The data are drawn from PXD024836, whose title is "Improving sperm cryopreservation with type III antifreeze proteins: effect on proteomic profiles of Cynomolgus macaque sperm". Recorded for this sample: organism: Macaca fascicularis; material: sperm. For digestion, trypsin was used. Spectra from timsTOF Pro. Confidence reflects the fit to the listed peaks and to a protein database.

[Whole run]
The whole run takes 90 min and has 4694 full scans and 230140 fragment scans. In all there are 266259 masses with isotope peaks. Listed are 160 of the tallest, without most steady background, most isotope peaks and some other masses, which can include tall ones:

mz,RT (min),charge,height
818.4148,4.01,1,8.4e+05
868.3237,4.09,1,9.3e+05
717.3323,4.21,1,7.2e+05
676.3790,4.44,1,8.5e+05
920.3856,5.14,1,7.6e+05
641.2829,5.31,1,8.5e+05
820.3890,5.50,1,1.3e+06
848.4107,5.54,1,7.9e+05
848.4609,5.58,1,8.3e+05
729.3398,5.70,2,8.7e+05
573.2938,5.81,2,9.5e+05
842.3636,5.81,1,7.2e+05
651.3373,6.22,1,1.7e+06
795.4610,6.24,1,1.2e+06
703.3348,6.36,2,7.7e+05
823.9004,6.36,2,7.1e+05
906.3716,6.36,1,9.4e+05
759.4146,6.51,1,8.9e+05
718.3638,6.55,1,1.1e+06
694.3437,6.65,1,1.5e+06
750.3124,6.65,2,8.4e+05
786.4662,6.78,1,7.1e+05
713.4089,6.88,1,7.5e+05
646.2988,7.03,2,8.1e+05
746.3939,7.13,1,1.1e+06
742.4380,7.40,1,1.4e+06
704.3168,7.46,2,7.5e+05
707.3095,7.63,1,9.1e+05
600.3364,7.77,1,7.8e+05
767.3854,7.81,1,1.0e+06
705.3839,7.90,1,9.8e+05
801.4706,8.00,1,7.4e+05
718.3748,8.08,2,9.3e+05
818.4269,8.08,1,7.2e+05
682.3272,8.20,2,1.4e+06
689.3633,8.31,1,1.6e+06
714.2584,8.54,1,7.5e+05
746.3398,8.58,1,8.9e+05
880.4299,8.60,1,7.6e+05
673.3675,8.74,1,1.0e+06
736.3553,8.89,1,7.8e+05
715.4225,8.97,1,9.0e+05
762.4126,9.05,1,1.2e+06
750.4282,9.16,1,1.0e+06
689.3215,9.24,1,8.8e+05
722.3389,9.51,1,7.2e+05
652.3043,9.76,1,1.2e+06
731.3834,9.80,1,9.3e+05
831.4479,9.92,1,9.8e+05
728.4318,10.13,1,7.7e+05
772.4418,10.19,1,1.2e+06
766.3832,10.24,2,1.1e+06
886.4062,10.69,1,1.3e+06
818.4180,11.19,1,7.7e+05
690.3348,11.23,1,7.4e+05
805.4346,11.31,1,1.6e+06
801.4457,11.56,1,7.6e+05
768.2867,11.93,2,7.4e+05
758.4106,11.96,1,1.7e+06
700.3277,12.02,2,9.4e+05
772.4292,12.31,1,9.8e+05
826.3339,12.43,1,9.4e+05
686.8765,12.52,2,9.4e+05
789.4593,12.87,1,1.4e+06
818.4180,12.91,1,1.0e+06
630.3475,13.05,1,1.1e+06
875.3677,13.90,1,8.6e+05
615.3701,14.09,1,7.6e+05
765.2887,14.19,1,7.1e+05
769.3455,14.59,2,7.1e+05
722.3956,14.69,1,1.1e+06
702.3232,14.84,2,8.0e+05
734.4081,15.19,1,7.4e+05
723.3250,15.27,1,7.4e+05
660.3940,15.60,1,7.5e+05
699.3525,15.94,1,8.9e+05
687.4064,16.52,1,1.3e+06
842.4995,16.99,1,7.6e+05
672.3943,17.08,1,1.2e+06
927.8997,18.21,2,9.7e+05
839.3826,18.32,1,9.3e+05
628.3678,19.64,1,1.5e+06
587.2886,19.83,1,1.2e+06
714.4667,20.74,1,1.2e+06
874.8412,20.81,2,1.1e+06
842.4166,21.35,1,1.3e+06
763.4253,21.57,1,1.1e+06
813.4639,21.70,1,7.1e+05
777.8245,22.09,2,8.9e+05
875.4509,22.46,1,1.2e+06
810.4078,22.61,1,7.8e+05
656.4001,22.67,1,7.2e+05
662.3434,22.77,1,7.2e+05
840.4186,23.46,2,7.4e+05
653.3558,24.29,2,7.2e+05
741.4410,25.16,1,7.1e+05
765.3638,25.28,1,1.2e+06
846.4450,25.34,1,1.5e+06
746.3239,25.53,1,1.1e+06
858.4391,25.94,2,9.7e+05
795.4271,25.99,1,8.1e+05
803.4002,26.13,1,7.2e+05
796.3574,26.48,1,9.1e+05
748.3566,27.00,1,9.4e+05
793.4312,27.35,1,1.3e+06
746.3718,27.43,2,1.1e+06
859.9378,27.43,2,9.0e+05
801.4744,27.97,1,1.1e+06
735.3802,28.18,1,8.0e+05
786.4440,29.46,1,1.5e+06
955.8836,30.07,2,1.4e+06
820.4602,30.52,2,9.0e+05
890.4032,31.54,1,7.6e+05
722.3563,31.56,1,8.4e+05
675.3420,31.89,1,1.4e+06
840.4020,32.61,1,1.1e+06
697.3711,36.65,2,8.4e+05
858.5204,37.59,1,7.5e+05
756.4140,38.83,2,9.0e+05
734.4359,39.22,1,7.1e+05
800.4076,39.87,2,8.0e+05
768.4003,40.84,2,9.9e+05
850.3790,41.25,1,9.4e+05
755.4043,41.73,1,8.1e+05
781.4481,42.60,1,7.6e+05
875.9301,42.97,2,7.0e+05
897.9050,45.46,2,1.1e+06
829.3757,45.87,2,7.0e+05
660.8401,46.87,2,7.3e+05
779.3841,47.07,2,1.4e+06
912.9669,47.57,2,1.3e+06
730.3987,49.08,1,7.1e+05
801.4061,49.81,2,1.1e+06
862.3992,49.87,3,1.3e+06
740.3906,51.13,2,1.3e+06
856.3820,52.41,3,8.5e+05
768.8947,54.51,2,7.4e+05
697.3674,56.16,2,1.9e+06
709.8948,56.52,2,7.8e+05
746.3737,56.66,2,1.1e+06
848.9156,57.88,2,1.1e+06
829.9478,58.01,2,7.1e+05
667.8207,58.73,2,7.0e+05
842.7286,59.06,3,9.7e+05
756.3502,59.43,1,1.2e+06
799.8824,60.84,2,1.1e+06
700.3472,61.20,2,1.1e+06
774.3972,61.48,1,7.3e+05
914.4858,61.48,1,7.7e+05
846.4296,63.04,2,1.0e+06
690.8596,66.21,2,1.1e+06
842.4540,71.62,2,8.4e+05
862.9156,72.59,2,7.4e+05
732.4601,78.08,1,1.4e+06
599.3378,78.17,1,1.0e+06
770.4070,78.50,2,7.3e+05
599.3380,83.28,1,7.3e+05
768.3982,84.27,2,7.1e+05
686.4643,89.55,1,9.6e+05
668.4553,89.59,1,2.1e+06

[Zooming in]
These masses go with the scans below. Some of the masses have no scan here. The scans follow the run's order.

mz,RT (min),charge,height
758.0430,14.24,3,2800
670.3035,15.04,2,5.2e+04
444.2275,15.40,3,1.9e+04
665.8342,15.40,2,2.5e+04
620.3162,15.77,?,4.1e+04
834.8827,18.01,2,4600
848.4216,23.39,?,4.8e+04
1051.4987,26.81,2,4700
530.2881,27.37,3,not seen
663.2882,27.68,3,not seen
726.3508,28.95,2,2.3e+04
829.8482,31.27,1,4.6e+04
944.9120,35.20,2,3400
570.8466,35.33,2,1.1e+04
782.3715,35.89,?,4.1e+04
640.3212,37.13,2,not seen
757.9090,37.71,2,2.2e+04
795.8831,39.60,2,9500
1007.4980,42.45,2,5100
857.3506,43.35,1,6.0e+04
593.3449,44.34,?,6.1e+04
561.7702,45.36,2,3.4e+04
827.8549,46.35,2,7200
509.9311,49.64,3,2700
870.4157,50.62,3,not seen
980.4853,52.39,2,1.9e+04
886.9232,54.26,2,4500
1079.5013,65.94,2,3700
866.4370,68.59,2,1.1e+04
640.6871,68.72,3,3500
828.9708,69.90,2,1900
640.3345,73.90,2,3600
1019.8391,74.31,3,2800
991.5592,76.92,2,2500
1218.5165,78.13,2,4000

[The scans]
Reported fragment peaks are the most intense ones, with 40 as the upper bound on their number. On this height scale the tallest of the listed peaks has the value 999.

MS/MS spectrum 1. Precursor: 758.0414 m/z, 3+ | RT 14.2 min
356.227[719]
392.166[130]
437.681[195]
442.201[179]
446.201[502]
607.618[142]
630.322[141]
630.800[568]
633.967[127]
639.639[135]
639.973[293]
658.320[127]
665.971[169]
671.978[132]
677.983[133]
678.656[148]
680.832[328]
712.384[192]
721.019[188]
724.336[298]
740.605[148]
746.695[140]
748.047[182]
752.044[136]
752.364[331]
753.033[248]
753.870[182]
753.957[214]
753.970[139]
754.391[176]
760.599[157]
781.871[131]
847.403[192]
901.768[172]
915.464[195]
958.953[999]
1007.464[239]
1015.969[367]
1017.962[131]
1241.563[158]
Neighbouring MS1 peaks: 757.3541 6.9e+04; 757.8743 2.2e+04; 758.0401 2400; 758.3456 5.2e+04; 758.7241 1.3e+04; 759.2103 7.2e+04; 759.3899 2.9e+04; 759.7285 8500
Peaks accounted for:
392.166	y3 +GC[Carbamidomethyl]R
446.201	y7++
781.871	y14++
958.953	y17++ +PQE
639.639	y17+++
1015.969	y18++ +N
356.227	b3 +LKN
437.681	y7-NH3++
1241.563	y11-H2O
1007.464	y18-NH3++
752.044	p-H2O+++
752.364	p-NH3+++
639.973	y17+++ iso1
Proposed sequence: LKNPQEGFVPLGTPHQHGC[Carbamidomethyl]R (good)

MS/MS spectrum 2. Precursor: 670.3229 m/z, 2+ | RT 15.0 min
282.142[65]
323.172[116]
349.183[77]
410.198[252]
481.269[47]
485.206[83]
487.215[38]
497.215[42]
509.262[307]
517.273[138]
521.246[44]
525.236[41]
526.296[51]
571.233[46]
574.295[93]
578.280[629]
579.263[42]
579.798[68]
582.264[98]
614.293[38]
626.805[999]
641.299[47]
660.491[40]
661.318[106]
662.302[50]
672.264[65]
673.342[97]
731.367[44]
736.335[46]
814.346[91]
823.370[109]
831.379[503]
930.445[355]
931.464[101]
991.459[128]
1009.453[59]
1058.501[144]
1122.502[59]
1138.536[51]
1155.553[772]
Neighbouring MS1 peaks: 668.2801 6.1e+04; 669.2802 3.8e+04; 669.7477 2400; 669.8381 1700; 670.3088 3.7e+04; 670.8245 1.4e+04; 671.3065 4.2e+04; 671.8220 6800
Peaks accounted for:
349.183	y3 +MAK
517.273	y5 +PA
574.295	y6 +G
831.379	y8 +C[Carbamidomethyl]P
930.445	y9 +V
1058.501	y10 +Q
1155.553	y11 +P
578.280	y11++
626.805	y12++ +P
282.142	b3 +SPP
410.198	b4 +Q
509.262	b5 +V
823.370	b8 +C[Carbamidomethyl]PG
991.459	b10 +PA
1122.502	b11 +M
814.346	y8-NH3
521.246	y10-NH3++
1138.536	y11-NH3
481.269	a5
661.318	p-H2O++
582.264	internal-PPQVC[Carbamidomethyl]
Proposed sequence: SPPQVC[Carbamidomethyl]PGPAMAK (firm)

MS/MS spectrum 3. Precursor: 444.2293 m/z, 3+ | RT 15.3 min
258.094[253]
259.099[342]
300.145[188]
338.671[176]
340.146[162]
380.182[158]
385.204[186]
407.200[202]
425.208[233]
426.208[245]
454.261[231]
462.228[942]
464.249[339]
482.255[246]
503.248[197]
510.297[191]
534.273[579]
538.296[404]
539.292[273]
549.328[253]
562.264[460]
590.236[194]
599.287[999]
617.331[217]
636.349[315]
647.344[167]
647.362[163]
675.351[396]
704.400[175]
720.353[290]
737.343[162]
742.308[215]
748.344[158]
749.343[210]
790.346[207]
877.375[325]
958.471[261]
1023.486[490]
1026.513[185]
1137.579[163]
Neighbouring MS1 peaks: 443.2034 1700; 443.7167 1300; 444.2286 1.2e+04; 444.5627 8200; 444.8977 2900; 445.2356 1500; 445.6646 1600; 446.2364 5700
Peaks accounted for:
462.228	y3 +WEK
599.287	y4 +H
300.145	y4++
1023.486	y8
482.255	b5
503.248	y8-H2O++
464.249	b5-H2O
454.261	a5
385.204	internal-PLSS
425.208	internal-SSLH
590.236	internal-HHWE
Proposed sequence: PPLSSLHHWEK (firm)

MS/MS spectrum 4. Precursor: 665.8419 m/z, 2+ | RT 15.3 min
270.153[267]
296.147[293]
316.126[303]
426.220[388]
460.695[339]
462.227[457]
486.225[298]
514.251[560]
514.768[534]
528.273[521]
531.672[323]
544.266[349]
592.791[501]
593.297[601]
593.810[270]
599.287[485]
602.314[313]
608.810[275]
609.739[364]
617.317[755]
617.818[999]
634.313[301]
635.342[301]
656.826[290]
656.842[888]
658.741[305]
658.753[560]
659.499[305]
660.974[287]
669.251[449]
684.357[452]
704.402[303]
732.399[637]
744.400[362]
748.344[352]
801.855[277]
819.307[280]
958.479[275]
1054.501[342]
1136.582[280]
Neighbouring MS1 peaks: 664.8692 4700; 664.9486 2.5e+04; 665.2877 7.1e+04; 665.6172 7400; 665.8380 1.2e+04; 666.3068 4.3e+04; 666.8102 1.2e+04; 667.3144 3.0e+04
Peaks accounted for:
462.227	y3 +WEK
599.287	y4 +H
1136.582	y9
617.317	y10++ +P
732.399	b7
528.273	b9++ +HW
592.791	b10++ +E
608.810	y10-NH3++
426.220	b8-H2O++
704.402	a7
656.842	p-H2O++
635.342	internal-PLSSLH
593.297	b10++ iso1
617.818	y10++ iso1
Proposed sequence: PPLSSLHHWEK (firm)

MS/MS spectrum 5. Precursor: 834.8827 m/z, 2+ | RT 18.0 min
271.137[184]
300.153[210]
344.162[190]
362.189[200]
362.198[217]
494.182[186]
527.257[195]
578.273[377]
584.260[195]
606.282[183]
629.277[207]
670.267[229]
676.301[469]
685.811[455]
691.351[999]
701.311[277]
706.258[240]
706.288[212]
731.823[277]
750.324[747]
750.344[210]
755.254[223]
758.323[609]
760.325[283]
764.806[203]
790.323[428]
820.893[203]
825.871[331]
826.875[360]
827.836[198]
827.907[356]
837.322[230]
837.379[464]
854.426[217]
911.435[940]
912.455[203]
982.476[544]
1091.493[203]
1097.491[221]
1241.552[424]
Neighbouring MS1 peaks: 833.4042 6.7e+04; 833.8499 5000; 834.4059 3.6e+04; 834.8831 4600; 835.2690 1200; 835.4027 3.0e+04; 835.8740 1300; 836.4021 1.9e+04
Peaks accounted for:
362.198	y3 +SQK
578.273	y5 +SE
691.351	y6 +L
854.426	y7 +Y
911.435	y8 +G
982.476	y9 +A
1097.491	y10 +D
1241.552	y12 +GS
300.153	b3 +GIE
758.323	b8
1091.493	b11 +GYL
837.379	y7-NH3
584.260	y11-NH3++
676.301	y13-H2O++
670.267	b7-NH3
825.871	p-H2O++
Proposed sequence: GIEQGSDAGYLSESQK (firm)

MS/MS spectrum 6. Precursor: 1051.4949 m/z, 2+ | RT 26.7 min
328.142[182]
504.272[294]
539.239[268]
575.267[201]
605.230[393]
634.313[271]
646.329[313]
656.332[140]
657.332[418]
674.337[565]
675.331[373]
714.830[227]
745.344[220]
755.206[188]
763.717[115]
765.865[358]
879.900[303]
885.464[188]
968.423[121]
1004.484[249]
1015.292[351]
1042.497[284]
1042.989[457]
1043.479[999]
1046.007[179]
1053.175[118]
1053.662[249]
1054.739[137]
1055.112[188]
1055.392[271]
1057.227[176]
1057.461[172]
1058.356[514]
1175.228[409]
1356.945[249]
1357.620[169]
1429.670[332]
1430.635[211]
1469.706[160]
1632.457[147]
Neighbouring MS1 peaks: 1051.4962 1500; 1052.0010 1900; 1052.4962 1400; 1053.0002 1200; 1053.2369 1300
Peaks accounted for:
504.272	y4
714.830	y12++
575.267	b6
674.337	b7 +V
1469.706	b14
656.332	b7-H2O
1042.497	p-H2O++
1042.989	p-NH3++
Proposed sequence: GSTVETVSQNSEHLEELSR (tentative)

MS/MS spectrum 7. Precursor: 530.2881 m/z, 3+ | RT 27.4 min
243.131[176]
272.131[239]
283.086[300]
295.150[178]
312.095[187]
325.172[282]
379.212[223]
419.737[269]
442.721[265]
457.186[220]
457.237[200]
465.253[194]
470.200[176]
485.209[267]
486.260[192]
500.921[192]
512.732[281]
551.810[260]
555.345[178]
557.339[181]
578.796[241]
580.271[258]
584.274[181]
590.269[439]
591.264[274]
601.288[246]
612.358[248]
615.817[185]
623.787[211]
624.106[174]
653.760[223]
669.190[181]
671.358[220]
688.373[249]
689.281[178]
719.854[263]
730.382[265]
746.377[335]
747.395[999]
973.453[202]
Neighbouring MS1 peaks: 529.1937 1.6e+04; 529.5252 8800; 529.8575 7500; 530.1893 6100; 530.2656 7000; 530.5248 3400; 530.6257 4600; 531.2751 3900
Peaks accounted for:
747.395	y6
688.373	y12++
457.237	b4
601.288	b6 +SG
486.260	y4-NH3
730.382	y6-NH3
615.817	y11-NH3++
584.274	b6-NH3
Proposed sequence: [Carbamyl]-LGKDSGLKPFEQVK (speculative); LGKDSGLK[Carbamyl]PFEQVK (speculative); LGK[Carbamyl]DSGLKPFEQVK (speculative)
Too few site-determining ions to place the modification firmly.

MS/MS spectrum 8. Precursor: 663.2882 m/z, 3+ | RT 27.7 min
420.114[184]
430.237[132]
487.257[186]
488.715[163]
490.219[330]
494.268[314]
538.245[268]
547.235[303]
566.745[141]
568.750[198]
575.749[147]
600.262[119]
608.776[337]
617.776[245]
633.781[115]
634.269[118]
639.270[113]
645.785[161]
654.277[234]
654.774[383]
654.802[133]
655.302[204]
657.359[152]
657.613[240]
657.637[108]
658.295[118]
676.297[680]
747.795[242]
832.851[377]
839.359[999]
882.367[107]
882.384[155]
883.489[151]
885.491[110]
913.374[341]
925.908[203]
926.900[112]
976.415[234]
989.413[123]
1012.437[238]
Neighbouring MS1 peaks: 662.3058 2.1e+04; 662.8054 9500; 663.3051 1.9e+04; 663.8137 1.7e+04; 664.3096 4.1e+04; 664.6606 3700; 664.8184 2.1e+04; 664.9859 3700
Peaks accounted for:
490.219	y4
676.297	y5 +W
839.359	y6 +Y
976.415	y7 +H
488.715	y7++
538.245	y8++ +V
639.270	y10++ +SD
747.795	y12++ +C[Carbamidomethyl]G
832.851	y14++ +GI
882.384	y15++ +V
494.268	b5
913.374	b9
1012.437	b10 +V
657.613	p-NH3+++
420.114	internal-C[Carbamidomethyl]GSD
Proposed sequence: HSVGIC[Carbamidomethyl]GSDVHYWEEGR (firm)

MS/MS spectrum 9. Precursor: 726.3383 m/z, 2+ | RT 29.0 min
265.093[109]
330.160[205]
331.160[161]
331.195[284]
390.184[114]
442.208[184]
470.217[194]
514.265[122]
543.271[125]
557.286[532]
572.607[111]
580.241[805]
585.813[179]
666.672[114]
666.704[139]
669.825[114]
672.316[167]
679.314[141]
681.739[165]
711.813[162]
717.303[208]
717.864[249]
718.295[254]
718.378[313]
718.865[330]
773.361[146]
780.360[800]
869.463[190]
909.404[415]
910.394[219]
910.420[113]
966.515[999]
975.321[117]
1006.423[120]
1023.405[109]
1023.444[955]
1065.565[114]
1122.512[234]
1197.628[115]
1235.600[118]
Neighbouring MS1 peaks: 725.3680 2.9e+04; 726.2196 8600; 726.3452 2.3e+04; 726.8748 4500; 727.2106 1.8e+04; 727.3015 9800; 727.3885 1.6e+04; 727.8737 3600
Peaks accounted for:
580.241	y5
679.314	y6 +V
780.360	y7 +T
909.404	y8 +E
1023.444	y9 +N
1122.512	y10 +V
1235.600	y11 +L
330.160	b3 +SEL
543.271	b5 +VN
672.316	b6 +E
773.361	b7 +T
331.160	y6-H2O++
1006.423	y9-NH3
Proposed sequence: SELVNETVSAC[Carbamidomethyl]SR (firm)

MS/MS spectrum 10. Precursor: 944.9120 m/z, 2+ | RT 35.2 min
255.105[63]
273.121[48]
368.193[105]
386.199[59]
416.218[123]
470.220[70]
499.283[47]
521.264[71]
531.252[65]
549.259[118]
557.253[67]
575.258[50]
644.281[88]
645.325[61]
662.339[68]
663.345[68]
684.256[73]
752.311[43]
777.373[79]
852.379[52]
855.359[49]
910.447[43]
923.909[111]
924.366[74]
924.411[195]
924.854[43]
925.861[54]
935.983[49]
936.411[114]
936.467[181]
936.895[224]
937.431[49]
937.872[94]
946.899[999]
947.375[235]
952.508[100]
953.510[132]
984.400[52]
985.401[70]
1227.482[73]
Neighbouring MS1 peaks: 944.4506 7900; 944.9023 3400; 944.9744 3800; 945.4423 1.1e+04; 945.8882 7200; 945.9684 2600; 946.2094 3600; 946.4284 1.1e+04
Peaks accounted for:
684.256	y5
855.359	y6 +K[Carbamyl]
984.400	y7 +E
1227.482	y9 +DQ
752.311	y11++ +YI
852.379	y13++ +SL
273.121	b3 +ANS
386.199	b4 +L
549.259	b5 +Y
662.339	b6 +I
777.373	b7 +D
255.105	b3-H2O
368.193	b4-H2O
531.252	b5-H2O
645.325	b6-NH3
521.264	a5
936.411	p-NH3++
Proposed sequence: ANSLYIDQEK[Carbamyl]C[Carbamidomethyl]MSMR (fair)

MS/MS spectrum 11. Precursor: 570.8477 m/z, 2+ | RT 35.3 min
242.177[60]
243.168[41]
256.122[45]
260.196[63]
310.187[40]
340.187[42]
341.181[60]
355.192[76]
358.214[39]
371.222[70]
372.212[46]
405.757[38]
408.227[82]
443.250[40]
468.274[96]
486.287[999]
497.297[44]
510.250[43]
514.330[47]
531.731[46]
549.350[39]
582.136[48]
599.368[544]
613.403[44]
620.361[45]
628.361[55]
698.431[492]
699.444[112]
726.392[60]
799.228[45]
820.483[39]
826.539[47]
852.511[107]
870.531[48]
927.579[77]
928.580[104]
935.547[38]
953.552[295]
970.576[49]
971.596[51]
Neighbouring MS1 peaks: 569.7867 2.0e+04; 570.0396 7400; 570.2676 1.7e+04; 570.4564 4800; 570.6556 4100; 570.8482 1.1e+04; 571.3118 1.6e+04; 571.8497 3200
Peaks accounted for:
260.196	y2 +LK
486.287	y4 +PE
599.368	y5 +I
698.431	y6 +V
970.576	y8 +TK[Carbamyl]
443.250	b4
243.168	y2-NH3
371.222	y3-H2O
372.212	y3-NH3
468.274	y4-H2O
852.511	y7-NH3
953.552	y8-NH3
Proposed sequence: AVTK[Carbamyl]VIPELK (fair); [Carbamyl]-AVTKVIPELK (speculative)
Too few site-determining ions to place the modification firmly.

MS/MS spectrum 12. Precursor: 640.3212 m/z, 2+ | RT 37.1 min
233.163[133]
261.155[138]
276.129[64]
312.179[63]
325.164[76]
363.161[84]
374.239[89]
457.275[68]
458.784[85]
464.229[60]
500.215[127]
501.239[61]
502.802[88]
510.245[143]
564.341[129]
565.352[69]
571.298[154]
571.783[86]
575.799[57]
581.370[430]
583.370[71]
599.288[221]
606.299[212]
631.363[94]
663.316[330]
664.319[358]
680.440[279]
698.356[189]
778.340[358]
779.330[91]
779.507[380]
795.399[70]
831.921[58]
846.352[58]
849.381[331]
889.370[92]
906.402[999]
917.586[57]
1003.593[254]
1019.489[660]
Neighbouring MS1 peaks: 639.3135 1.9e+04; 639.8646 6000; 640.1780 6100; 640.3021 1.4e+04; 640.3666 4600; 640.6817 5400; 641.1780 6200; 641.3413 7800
Peaks accounted for:
606.299	y5
663.316	y6 +G
778.340	y7 +D
849.381	y8 +A
906.402	y9 +G
1019.489	y10 +L
510.245	y10++
261.155	b2 +FL
374.239	b3 +L
889.370	y9-NH3
501.239	y10-H2O++
233.163	a2
Proposed sequence: FLLGADGGC[Carbamidomethyl]ITR (firm)

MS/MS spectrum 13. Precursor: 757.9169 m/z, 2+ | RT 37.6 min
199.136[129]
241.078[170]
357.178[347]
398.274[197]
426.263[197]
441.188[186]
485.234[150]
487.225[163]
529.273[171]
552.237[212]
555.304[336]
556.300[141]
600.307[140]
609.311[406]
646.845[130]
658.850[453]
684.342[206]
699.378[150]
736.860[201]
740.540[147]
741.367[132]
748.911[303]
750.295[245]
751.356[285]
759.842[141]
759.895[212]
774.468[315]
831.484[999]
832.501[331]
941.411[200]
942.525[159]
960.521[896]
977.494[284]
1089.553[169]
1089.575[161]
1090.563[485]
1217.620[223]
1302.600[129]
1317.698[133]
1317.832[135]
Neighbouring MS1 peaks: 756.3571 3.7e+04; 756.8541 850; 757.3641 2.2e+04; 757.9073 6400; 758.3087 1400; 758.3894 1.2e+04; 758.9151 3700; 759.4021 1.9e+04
Peaks accounted for:
774.468	y8
831.484	y9 +G
960.521	y10 +E
1089.575	y11 +E
1217.620	y12 +Q
609.311	y12++
658.850	y13++ +V
426.263	b4
555.304	b5 +E
684.342	b6 +E
741.367	b7 +G
942.525	y10-H2O
600.307	y12-H2O++
699.378	y14-H2O++
748.911	p-H2O++
Proposed sequence: VVVQEEGGSGLSLIK (good)

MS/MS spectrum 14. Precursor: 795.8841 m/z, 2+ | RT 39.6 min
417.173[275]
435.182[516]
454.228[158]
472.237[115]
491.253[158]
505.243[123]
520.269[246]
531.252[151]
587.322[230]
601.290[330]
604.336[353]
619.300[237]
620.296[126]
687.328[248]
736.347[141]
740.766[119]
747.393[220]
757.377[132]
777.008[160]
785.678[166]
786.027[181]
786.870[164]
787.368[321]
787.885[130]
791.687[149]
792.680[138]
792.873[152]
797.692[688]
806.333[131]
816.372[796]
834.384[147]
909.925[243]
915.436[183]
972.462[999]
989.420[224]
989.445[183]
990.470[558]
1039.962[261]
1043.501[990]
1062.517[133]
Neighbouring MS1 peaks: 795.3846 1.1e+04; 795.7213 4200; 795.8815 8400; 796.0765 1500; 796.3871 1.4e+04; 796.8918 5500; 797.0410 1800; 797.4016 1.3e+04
Peaks accounted for:
491.253	y5
604.336	y6 +L
816.372	y8 +DD[Dehydrated]
915.436	y9 +V
972.462	y10 +G
1043.501	y11 +A
435.182	b4
619.300	b6 +IA
417.173	b4-H2O
601.290	b6-H2O
757.377	b8-H2O
786.870	p-H2O++
787.368	p-NH3++
Proposed sequence: FASEIAGVDD[Dehydrated]LGTTGR (speculative); FASEIAGVD[Dehydrated]DLGTTGR (speculative)
Too few site-determining ions to place the modification firmly.

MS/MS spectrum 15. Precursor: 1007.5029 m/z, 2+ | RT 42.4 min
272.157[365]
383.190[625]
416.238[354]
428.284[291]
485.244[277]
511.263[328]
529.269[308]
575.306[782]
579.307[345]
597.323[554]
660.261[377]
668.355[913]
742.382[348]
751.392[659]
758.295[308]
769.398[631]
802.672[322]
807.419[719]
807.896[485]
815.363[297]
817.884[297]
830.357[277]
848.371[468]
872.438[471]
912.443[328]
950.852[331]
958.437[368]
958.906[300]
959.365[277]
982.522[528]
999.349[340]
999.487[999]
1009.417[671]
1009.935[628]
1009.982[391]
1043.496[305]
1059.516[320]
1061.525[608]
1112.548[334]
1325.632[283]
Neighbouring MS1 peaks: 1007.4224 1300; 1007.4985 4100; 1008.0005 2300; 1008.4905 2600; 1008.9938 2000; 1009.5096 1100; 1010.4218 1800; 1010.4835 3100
Peaks accounted for:
575.306	y6
1059.516	y10
807.419	y15++
272.157	b3 +VAT
597.323	b6 +EPV
668.355	b7 +A
769.398	b8 +T
383.190	b4-H2O
579.307	b6-H2O
751.392	b8-H2O
Proposed sequence: VATEPVATWQDIQAAGTQK (good)

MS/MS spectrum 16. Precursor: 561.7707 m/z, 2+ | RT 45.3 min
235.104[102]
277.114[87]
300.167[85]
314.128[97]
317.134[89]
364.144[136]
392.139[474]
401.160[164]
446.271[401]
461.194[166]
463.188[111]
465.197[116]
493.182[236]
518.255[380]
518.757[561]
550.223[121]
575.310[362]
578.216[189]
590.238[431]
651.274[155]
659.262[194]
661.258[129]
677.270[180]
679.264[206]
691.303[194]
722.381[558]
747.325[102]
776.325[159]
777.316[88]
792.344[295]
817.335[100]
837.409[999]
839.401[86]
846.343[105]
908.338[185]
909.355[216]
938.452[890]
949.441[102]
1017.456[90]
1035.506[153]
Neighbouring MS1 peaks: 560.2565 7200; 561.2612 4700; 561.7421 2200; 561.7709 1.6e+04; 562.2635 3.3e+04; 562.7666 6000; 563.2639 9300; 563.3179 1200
Peaks accounted for:
446.271	y3 +WLK
575.310	y4 +E
722.381	y5 +F
837.409	y6 +D
938.452	y7 +T
1035.506	y8 +P
518.255	y8++
401.160	b4
677.270	b6 +FE
659.262	b6-H2O
277.114	internal-FE
300.167	internal-WL
314.128	internal-PTD
364.144	internal-TDF
392.139	internal-DFE
578.216	internal-DFEW
590.238	internal-PTDFE
Proposed sequence: SPTDFEWLK (firm)

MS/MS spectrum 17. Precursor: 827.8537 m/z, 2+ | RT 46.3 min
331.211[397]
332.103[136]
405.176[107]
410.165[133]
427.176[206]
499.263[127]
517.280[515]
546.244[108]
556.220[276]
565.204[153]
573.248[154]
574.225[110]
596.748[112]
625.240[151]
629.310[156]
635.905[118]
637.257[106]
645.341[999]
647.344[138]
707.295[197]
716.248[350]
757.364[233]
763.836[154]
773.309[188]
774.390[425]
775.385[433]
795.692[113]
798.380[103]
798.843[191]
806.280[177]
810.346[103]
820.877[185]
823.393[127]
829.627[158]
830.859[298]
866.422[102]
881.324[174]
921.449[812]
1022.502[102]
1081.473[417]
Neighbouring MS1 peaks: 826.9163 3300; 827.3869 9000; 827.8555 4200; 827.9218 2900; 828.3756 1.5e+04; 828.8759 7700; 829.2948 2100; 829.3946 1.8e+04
Peaks accounted for:
331.211	y3 +GVR
517.280	y4 +W
645.341	y5 +Q
774.390	y6 +E
921.449	y7 +F
1081.473	y8 +C[Carbamidomethyl]
574.225	b5
881.324	b7 +C[Carbamidomethyl]F
757.364	y6-NH3
596.748	y9-H2O++
427.176	b4-H2O
556.220	b5-H2O
716.248	b6-H2O
332.103	internal-SDE
405.176	internal-FEQ
565.204	internal-C[Carbamidomethyl]FEQ
Proposed sequence: ELSDEC[Carbamidomethyl]FEQWGVR (firm)

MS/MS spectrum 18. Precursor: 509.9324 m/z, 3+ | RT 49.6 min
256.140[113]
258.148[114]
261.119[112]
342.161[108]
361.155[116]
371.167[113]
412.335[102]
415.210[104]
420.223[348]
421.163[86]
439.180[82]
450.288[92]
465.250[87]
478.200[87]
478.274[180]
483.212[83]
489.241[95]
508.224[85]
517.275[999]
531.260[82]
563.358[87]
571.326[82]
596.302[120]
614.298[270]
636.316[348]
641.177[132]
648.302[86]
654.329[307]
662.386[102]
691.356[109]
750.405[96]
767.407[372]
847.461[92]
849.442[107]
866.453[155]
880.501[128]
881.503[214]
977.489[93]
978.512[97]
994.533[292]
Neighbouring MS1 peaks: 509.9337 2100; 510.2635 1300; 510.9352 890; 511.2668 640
Peaks accounted for:
420.223	y3 +WSK
517.275	y4 +P
654.329	y5 +H
767.407	y6 +I
880.501	y7 +L
994.533	y8 +N
421.163	b4
648.302	b6 +IN
691.356	b12++
636.316	y5-H2O
750.405	y6-NH3
371.167	internal-PWS
478.274	internal-NLIH
Proposed sequence: FSDAINLIHPWSK (firm)

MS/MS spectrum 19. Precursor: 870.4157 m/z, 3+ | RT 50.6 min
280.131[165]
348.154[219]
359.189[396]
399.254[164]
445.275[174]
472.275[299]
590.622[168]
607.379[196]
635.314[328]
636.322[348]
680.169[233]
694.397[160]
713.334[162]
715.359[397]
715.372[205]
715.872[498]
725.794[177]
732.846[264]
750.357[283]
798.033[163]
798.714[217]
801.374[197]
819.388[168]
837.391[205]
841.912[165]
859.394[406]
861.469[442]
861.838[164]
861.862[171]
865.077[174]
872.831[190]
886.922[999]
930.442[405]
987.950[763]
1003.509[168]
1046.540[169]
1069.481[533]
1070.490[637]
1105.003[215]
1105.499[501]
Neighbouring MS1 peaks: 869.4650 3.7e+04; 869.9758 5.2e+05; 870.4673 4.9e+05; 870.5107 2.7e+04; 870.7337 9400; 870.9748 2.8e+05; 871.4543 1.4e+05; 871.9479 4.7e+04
Peaks accounted for:
635.314	y5
859.394	y7 +SH
886.922	y15++
930.442	y16++ +S
987.950	y17++ +D
1069.481	y18++ +Y
1105.003	y19++ +A
472.275	b5
750.357	b7 +YD
837.391	b8 +S
819.388	b8-H2O
359.189	internal-SSLA
1105.499	y19++ iso1
Proposed sequence: LSSLAYDSPPDYLQTVSHPEAYR (good)

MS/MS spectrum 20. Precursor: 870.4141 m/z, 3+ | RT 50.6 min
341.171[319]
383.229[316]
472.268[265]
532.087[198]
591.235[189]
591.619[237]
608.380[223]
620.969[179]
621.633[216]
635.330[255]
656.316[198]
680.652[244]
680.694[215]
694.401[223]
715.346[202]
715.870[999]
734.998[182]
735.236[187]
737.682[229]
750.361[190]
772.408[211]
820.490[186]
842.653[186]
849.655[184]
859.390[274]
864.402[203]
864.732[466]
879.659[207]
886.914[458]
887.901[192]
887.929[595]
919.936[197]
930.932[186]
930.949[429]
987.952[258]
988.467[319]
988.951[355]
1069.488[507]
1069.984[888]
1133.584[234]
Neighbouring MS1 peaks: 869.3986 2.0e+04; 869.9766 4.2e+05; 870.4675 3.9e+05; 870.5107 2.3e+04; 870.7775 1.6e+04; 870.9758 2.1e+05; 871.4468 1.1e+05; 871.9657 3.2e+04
Same precursor as scan 19 and at about the same time. The peaks in common include that scan's b5, b7, y7, y15++, y17++ and y18++.
Peaks accounted for:
859.390	y7
886.914	y15++
987.952	y17++ +DS
1069.488	y18++ +Y
472.268	b5
635.330	b6 +Y
750.361	b7 +D
383.229	b4-H2O
864.402	p-H2O+++
864.732	p-NH3+++
1069.984	y18++ iso1
Proposed sequence: LSSLAYDSPPDYLQTVSHPEAYR (tentative)

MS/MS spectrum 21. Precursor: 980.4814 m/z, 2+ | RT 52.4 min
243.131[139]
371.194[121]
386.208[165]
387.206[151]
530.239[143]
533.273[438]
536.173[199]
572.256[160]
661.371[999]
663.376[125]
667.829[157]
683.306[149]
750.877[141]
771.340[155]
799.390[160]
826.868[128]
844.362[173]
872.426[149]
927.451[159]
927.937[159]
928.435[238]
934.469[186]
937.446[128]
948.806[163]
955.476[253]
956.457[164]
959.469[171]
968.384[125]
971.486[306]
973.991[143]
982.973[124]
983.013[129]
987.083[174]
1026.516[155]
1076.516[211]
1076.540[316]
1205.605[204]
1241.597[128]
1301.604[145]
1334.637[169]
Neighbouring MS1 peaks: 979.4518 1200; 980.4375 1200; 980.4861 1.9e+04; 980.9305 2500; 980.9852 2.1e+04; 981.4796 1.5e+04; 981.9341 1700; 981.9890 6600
Peaks accounted for:
533.273	y4
661.371	y5 +K
934.469	y8 +SAD
1076.540	y10 +AA
955.476	b9
1026.516	b10 +A
937.446	b9-H2O
971.486	p-H2O++
Proposed sequence: ALAELEEQAASADKPNFR (tentative)

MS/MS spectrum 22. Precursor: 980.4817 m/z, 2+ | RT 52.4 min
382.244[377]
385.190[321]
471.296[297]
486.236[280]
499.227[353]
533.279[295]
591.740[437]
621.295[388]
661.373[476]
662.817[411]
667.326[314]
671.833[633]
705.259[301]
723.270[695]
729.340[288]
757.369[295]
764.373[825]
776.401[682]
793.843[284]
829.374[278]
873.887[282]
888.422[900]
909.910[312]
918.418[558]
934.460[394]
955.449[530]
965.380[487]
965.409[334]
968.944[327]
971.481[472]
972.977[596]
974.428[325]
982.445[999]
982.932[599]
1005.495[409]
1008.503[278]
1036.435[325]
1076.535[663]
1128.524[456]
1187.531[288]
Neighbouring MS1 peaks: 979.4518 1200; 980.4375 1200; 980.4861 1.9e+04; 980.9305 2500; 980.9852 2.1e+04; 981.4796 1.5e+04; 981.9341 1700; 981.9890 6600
Peaks accounted for:
533.279	y4
661.373	y5 +K
776.401	y6 +D
934.460	y8 +SA
1005.495	y9 +A
1076.535	y10 +A
667.326	y12++ +EQ
888.422	y16++
955.449	b9
1008.503	b10-H2O
971.481	p-H2O++
Proposed sequence: ALAELEEQAASADKPNFR (good)

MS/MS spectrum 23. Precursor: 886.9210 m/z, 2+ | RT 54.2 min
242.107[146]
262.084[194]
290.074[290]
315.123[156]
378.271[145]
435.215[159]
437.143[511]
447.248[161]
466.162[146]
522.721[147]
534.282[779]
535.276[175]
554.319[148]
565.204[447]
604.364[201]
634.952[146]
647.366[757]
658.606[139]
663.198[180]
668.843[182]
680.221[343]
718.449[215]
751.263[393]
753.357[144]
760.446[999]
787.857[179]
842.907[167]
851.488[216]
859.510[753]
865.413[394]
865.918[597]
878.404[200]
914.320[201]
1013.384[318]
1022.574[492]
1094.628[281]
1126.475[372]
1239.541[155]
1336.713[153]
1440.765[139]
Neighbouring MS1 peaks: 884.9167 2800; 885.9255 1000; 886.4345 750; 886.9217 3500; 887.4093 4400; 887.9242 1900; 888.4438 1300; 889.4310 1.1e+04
Peaks accounted for:
447.248	y3 +EK[Carbamyl]K
534.282	y4 +S
647.366	y5 +L
760.446	y6 +L
859.510	y7 +V
1022.574	y8 +Y
1336.713	y11 +QDA
668.843	y11++
290.074	b2 +C[Carbamidomethyl]E
437.143	b3 +F
565.204	b4 +Q
680.221	b5 +D
751.263	b6 +A
914.320	b7 +Y
1013.384	b8 +V
1126.475	b9 +L
1239.541	b10 +L
663.198	b5-NH3
262.084	a2
878.404	p-NH3++
315.123	internal-QDA
Proposed sequence: C[Carbamidomethyl]EFQDAYVLLSEK[Carbamyl]K (good)

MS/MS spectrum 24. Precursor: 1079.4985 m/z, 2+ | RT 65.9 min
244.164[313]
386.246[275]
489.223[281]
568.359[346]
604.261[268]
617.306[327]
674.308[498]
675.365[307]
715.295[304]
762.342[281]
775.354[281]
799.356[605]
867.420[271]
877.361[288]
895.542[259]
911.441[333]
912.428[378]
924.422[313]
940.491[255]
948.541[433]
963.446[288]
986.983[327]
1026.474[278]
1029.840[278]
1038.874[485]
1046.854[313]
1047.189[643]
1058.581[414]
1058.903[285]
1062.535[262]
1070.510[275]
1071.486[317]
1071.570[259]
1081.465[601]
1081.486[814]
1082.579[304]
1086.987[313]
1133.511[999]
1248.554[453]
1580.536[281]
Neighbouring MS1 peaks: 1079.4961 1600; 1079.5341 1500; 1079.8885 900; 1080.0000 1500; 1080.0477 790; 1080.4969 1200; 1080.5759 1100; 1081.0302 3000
Peaks accounted for:
244.164	y2 +PK
1133.511	y9
911.441	b8
762.342	y6-NH3
1070.510	p-H2O++
Proposed sequence: LGSFETYINPQEWEGYPK (tentative)

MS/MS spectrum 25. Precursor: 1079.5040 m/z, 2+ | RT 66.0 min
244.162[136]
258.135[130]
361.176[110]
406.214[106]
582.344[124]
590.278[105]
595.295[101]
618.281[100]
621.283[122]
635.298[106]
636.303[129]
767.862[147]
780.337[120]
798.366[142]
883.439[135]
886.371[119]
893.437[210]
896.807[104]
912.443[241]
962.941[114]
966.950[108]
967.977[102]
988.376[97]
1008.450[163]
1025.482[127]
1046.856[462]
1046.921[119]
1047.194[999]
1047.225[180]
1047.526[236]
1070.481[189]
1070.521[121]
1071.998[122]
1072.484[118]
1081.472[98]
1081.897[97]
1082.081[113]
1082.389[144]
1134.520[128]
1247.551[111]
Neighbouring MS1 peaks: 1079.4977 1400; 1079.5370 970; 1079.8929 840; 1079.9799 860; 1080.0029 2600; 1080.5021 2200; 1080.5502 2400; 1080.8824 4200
Peaks accounted for:
244.162	y2 +PK
1247.551	y10
635.298	b6
798.366	b7 +Y
1025.482	b9 +IN
780.337	b7-H2O
893.437	b8-H2O
1008.450	b9-NH3
1070.481	p-H2O++
Proposed sequence: LGSFETYINPQEWEGYPK (good)

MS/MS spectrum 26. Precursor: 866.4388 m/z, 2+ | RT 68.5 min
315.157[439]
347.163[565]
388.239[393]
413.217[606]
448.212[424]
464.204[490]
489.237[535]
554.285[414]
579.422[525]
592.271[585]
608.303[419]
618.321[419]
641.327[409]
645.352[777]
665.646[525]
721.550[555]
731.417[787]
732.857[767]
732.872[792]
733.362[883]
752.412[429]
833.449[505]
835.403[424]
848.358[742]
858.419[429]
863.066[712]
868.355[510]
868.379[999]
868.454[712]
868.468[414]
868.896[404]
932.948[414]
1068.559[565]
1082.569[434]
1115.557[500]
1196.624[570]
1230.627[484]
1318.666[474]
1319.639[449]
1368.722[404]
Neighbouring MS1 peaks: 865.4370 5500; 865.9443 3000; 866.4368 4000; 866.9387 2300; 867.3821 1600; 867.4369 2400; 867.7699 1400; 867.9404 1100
Peaks accounted for:
347.163	y3 +DGR
618.321	y6 +ASI
731.417	y7 +I
868.468	y8 +H
1230.627	y11 +YAQ
732.872	y13++ +FS
Proposed sequence: PGLFSYAQHIASIDGR (fair)

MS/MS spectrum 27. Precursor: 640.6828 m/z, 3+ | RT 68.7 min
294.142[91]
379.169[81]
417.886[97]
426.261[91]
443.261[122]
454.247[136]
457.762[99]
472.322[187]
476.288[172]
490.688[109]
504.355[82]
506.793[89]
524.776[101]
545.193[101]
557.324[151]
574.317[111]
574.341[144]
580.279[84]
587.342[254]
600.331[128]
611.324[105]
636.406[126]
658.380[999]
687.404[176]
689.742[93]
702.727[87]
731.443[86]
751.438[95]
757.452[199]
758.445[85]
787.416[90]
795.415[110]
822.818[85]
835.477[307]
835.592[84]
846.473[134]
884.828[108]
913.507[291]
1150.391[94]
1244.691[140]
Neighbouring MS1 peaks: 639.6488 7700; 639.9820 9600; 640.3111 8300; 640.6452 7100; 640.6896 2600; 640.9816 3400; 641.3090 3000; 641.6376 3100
Peaks accounted for:
472.322	y4
587.342	y5 +D
658.380	y6 +A
757.452	y7 +V
574.317	y11++
1244.691	y12 +P
835.477	y16++
557.324	y16+++
636.406	internal-PSLKPL
Proposed sequence: SYPSLKPLGGYVADLLAR (good)

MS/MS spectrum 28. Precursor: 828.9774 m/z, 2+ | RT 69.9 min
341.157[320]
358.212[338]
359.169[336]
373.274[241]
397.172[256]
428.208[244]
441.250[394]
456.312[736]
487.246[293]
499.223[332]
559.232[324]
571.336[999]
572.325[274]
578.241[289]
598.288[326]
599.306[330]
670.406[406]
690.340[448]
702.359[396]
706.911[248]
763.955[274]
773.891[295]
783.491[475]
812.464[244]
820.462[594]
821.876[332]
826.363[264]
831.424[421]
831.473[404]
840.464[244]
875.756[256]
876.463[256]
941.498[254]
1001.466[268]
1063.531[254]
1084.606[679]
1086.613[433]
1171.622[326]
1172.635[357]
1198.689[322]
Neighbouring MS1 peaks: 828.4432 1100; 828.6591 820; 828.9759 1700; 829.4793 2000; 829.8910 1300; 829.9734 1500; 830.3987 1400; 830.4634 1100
Peaks accounted for:
456.312	y4
571.336	y5 +D
670.406	y6 +V
783.491	y7 +L
1198.689	y11
706.911	y13++ +LT
358.212	b3 +MIL
1086.613	b10
441.250	b4-H2O
820.462	p-NH3++
Proposed sequence: MILTLNSTLVDPIVK (firm)

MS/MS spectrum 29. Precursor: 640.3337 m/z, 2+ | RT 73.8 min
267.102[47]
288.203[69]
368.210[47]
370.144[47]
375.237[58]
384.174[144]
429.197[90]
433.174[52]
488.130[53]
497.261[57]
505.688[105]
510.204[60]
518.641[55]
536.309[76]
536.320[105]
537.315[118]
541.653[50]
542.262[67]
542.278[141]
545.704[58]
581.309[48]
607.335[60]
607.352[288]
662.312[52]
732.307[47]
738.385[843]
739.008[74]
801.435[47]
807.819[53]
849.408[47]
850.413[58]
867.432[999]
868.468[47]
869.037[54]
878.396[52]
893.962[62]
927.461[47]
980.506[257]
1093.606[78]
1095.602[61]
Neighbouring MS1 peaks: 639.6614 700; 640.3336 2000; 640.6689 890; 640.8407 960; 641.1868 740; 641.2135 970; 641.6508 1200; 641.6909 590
Peaks accounted for:
288.203	y2 +LR
536.320	y4 +TF
607.352	y5 +A
738.385	y6 +M
867.432	y7 +E
980.506	y8 +L
1093.606	y9 +L
542.278	b5
849.408	y7-H2O
850.413	y7-NH3
433.174	internal-EMAT
Proposed sequence: ADLLEMATFLR (firm)

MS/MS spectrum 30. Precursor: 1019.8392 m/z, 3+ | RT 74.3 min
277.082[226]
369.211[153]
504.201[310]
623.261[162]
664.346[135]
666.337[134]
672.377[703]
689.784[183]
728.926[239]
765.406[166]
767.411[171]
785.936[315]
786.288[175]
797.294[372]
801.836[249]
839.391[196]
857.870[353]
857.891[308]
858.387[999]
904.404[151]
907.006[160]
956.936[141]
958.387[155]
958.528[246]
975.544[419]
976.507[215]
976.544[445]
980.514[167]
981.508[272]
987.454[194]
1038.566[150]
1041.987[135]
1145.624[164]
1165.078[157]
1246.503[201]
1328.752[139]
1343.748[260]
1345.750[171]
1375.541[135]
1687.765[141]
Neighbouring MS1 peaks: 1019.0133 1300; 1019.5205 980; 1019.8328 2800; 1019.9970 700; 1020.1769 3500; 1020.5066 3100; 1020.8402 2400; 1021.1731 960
Peaks accounted for:
666.337	y5
765.406	y6 +V
975.544	y8 +PI
1343.748	y12
672.377	y12++
728.926	y13++ +L
785.936	y14++ +N
907.006	y16++ +EL
980.514	y17++ +M[Oxidation]
786.288	b7
623.261	b11++
857.891	b15++
956.936	b17++ +PT
1041.987	b19++ +GI
958.528	y8-NH3
369.211	internal-LPTG
976.544	y8 iso1
Proposed sequence: HLEGM[Oxidation]SDQAIM[Oxidation]ELNLPTGIPIVYELNK (good)

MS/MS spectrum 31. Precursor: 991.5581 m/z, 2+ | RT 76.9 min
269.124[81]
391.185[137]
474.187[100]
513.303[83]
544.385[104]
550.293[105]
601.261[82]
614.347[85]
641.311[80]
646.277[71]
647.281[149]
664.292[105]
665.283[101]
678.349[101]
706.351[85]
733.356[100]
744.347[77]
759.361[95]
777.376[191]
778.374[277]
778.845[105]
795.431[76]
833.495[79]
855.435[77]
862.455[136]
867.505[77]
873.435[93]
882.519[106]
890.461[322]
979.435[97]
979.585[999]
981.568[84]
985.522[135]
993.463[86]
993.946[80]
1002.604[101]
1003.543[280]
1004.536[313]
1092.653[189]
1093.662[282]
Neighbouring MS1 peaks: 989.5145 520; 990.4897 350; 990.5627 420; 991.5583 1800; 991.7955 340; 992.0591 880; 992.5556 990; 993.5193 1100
Peaks accounted for:
979.585	y10
867.505	y18++
664.292	b7
777.376	b8 +L
890.461	b9 +L
1003.543	b10 +L
646.277	b7-H2O
759.361	b8-H2O
269.124	internal-PGN
550.293	internal-PGNPAI
Proposed sequence: TFAATDGLLLPGNPAIGILK (good)

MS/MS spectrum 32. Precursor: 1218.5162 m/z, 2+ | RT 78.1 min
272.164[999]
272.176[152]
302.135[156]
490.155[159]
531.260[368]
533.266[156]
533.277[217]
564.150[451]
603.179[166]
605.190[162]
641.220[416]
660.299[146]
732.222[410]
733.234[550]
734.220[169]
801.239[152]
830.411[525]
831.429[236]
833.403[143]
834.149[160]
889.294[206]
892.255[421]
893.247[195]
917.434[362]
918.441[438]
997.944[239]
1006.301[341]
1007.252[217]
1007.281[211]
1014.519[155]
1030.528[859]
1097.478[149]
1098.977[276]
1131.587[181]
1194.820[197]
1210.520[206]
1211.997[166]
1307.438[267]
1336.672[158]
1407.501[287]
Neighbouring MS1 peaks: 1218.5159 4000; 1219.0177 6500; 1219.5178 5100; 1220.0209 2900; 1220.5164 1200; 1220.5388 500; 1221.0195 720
Peaks accounted for: no ion series assigned
Proposed sequence: none found

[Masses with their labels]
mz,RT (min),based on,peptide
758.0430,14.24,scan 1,LKNPQEGFVPLGTPHQHGC[Carbamidomethyl]R
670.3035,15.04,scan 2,SPPQVC[Carbamidomethyl]PGPAMAK
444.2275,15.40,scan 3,PPLSSLHHWEK
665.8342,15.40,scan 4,PPLSSLHHWEK
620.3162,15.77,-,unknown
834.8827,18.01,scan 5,GIEQGSDAGYLSESQK
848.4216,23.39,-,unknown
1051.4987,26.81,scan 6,GSTVETVSQNSEHLEELSR (uncertain)
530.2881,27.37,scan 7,[Carbamyl]-LGKDSGLKPFEQVK (only a guess)
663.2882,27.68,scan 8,HSVGIC[Carbamidomethyl]GSDVHYWEEGR
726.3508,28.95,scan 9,SELVNETVSAC[Carbamidomethyl]SR
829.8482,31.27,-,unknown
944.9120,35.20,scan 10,ANSLYIDQEK[Carbamyl]C[Carbamidomethyl]MSMR (uncertain)
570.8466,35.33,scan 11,AVTK[Carbamyl]VIPELK (site uncertain)
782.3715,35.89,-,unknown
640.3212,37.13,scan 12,FLLGADGGC[Carbamidomethyl]ITR
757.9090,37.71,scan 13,VVVQEEGGSGLSLIK
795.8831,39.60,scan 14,FASEIAGVDD[Dehydrated]LGTTGR (only a guess)
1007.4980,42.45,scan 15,VATEPVATWQDIQAAGTQK
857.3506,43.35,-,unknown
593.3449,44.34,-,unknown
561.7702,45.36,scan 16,SPTDFEWLK
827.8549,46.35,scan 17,ELSDEC[Carbamidomethyl]FEQWGVR
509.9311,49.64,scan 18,FSDAINLIHPWSK
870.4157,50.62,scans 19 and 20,LSSLAYDSPPDYLQTVSHPEAYR
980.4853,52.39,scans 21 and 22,ALAELEEQAASADKPNFR
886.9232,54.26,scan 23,C[Carbamidomethyl]EFQDAYVLLSEK[Carbamyl]K
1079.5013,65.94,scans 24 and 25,LGSFETYINPQEWEGYPK
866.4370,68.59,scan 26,PGLFSYAQHIASIDGR (uncertain)
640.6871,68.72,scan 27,SYPSLKPLGGYVADLLAR
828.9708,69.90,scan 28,MILTLNSTLVDPIVK
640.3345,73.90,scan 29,ADLLEMATFLR
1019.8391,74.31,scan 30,HLEGM[Oxidation]SDQAIM[Oxidation]ELNLPTGIPIVYELNK
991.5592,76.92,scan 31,TFAATDGLLLPGNPAIGILK
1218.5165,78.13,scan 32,unknown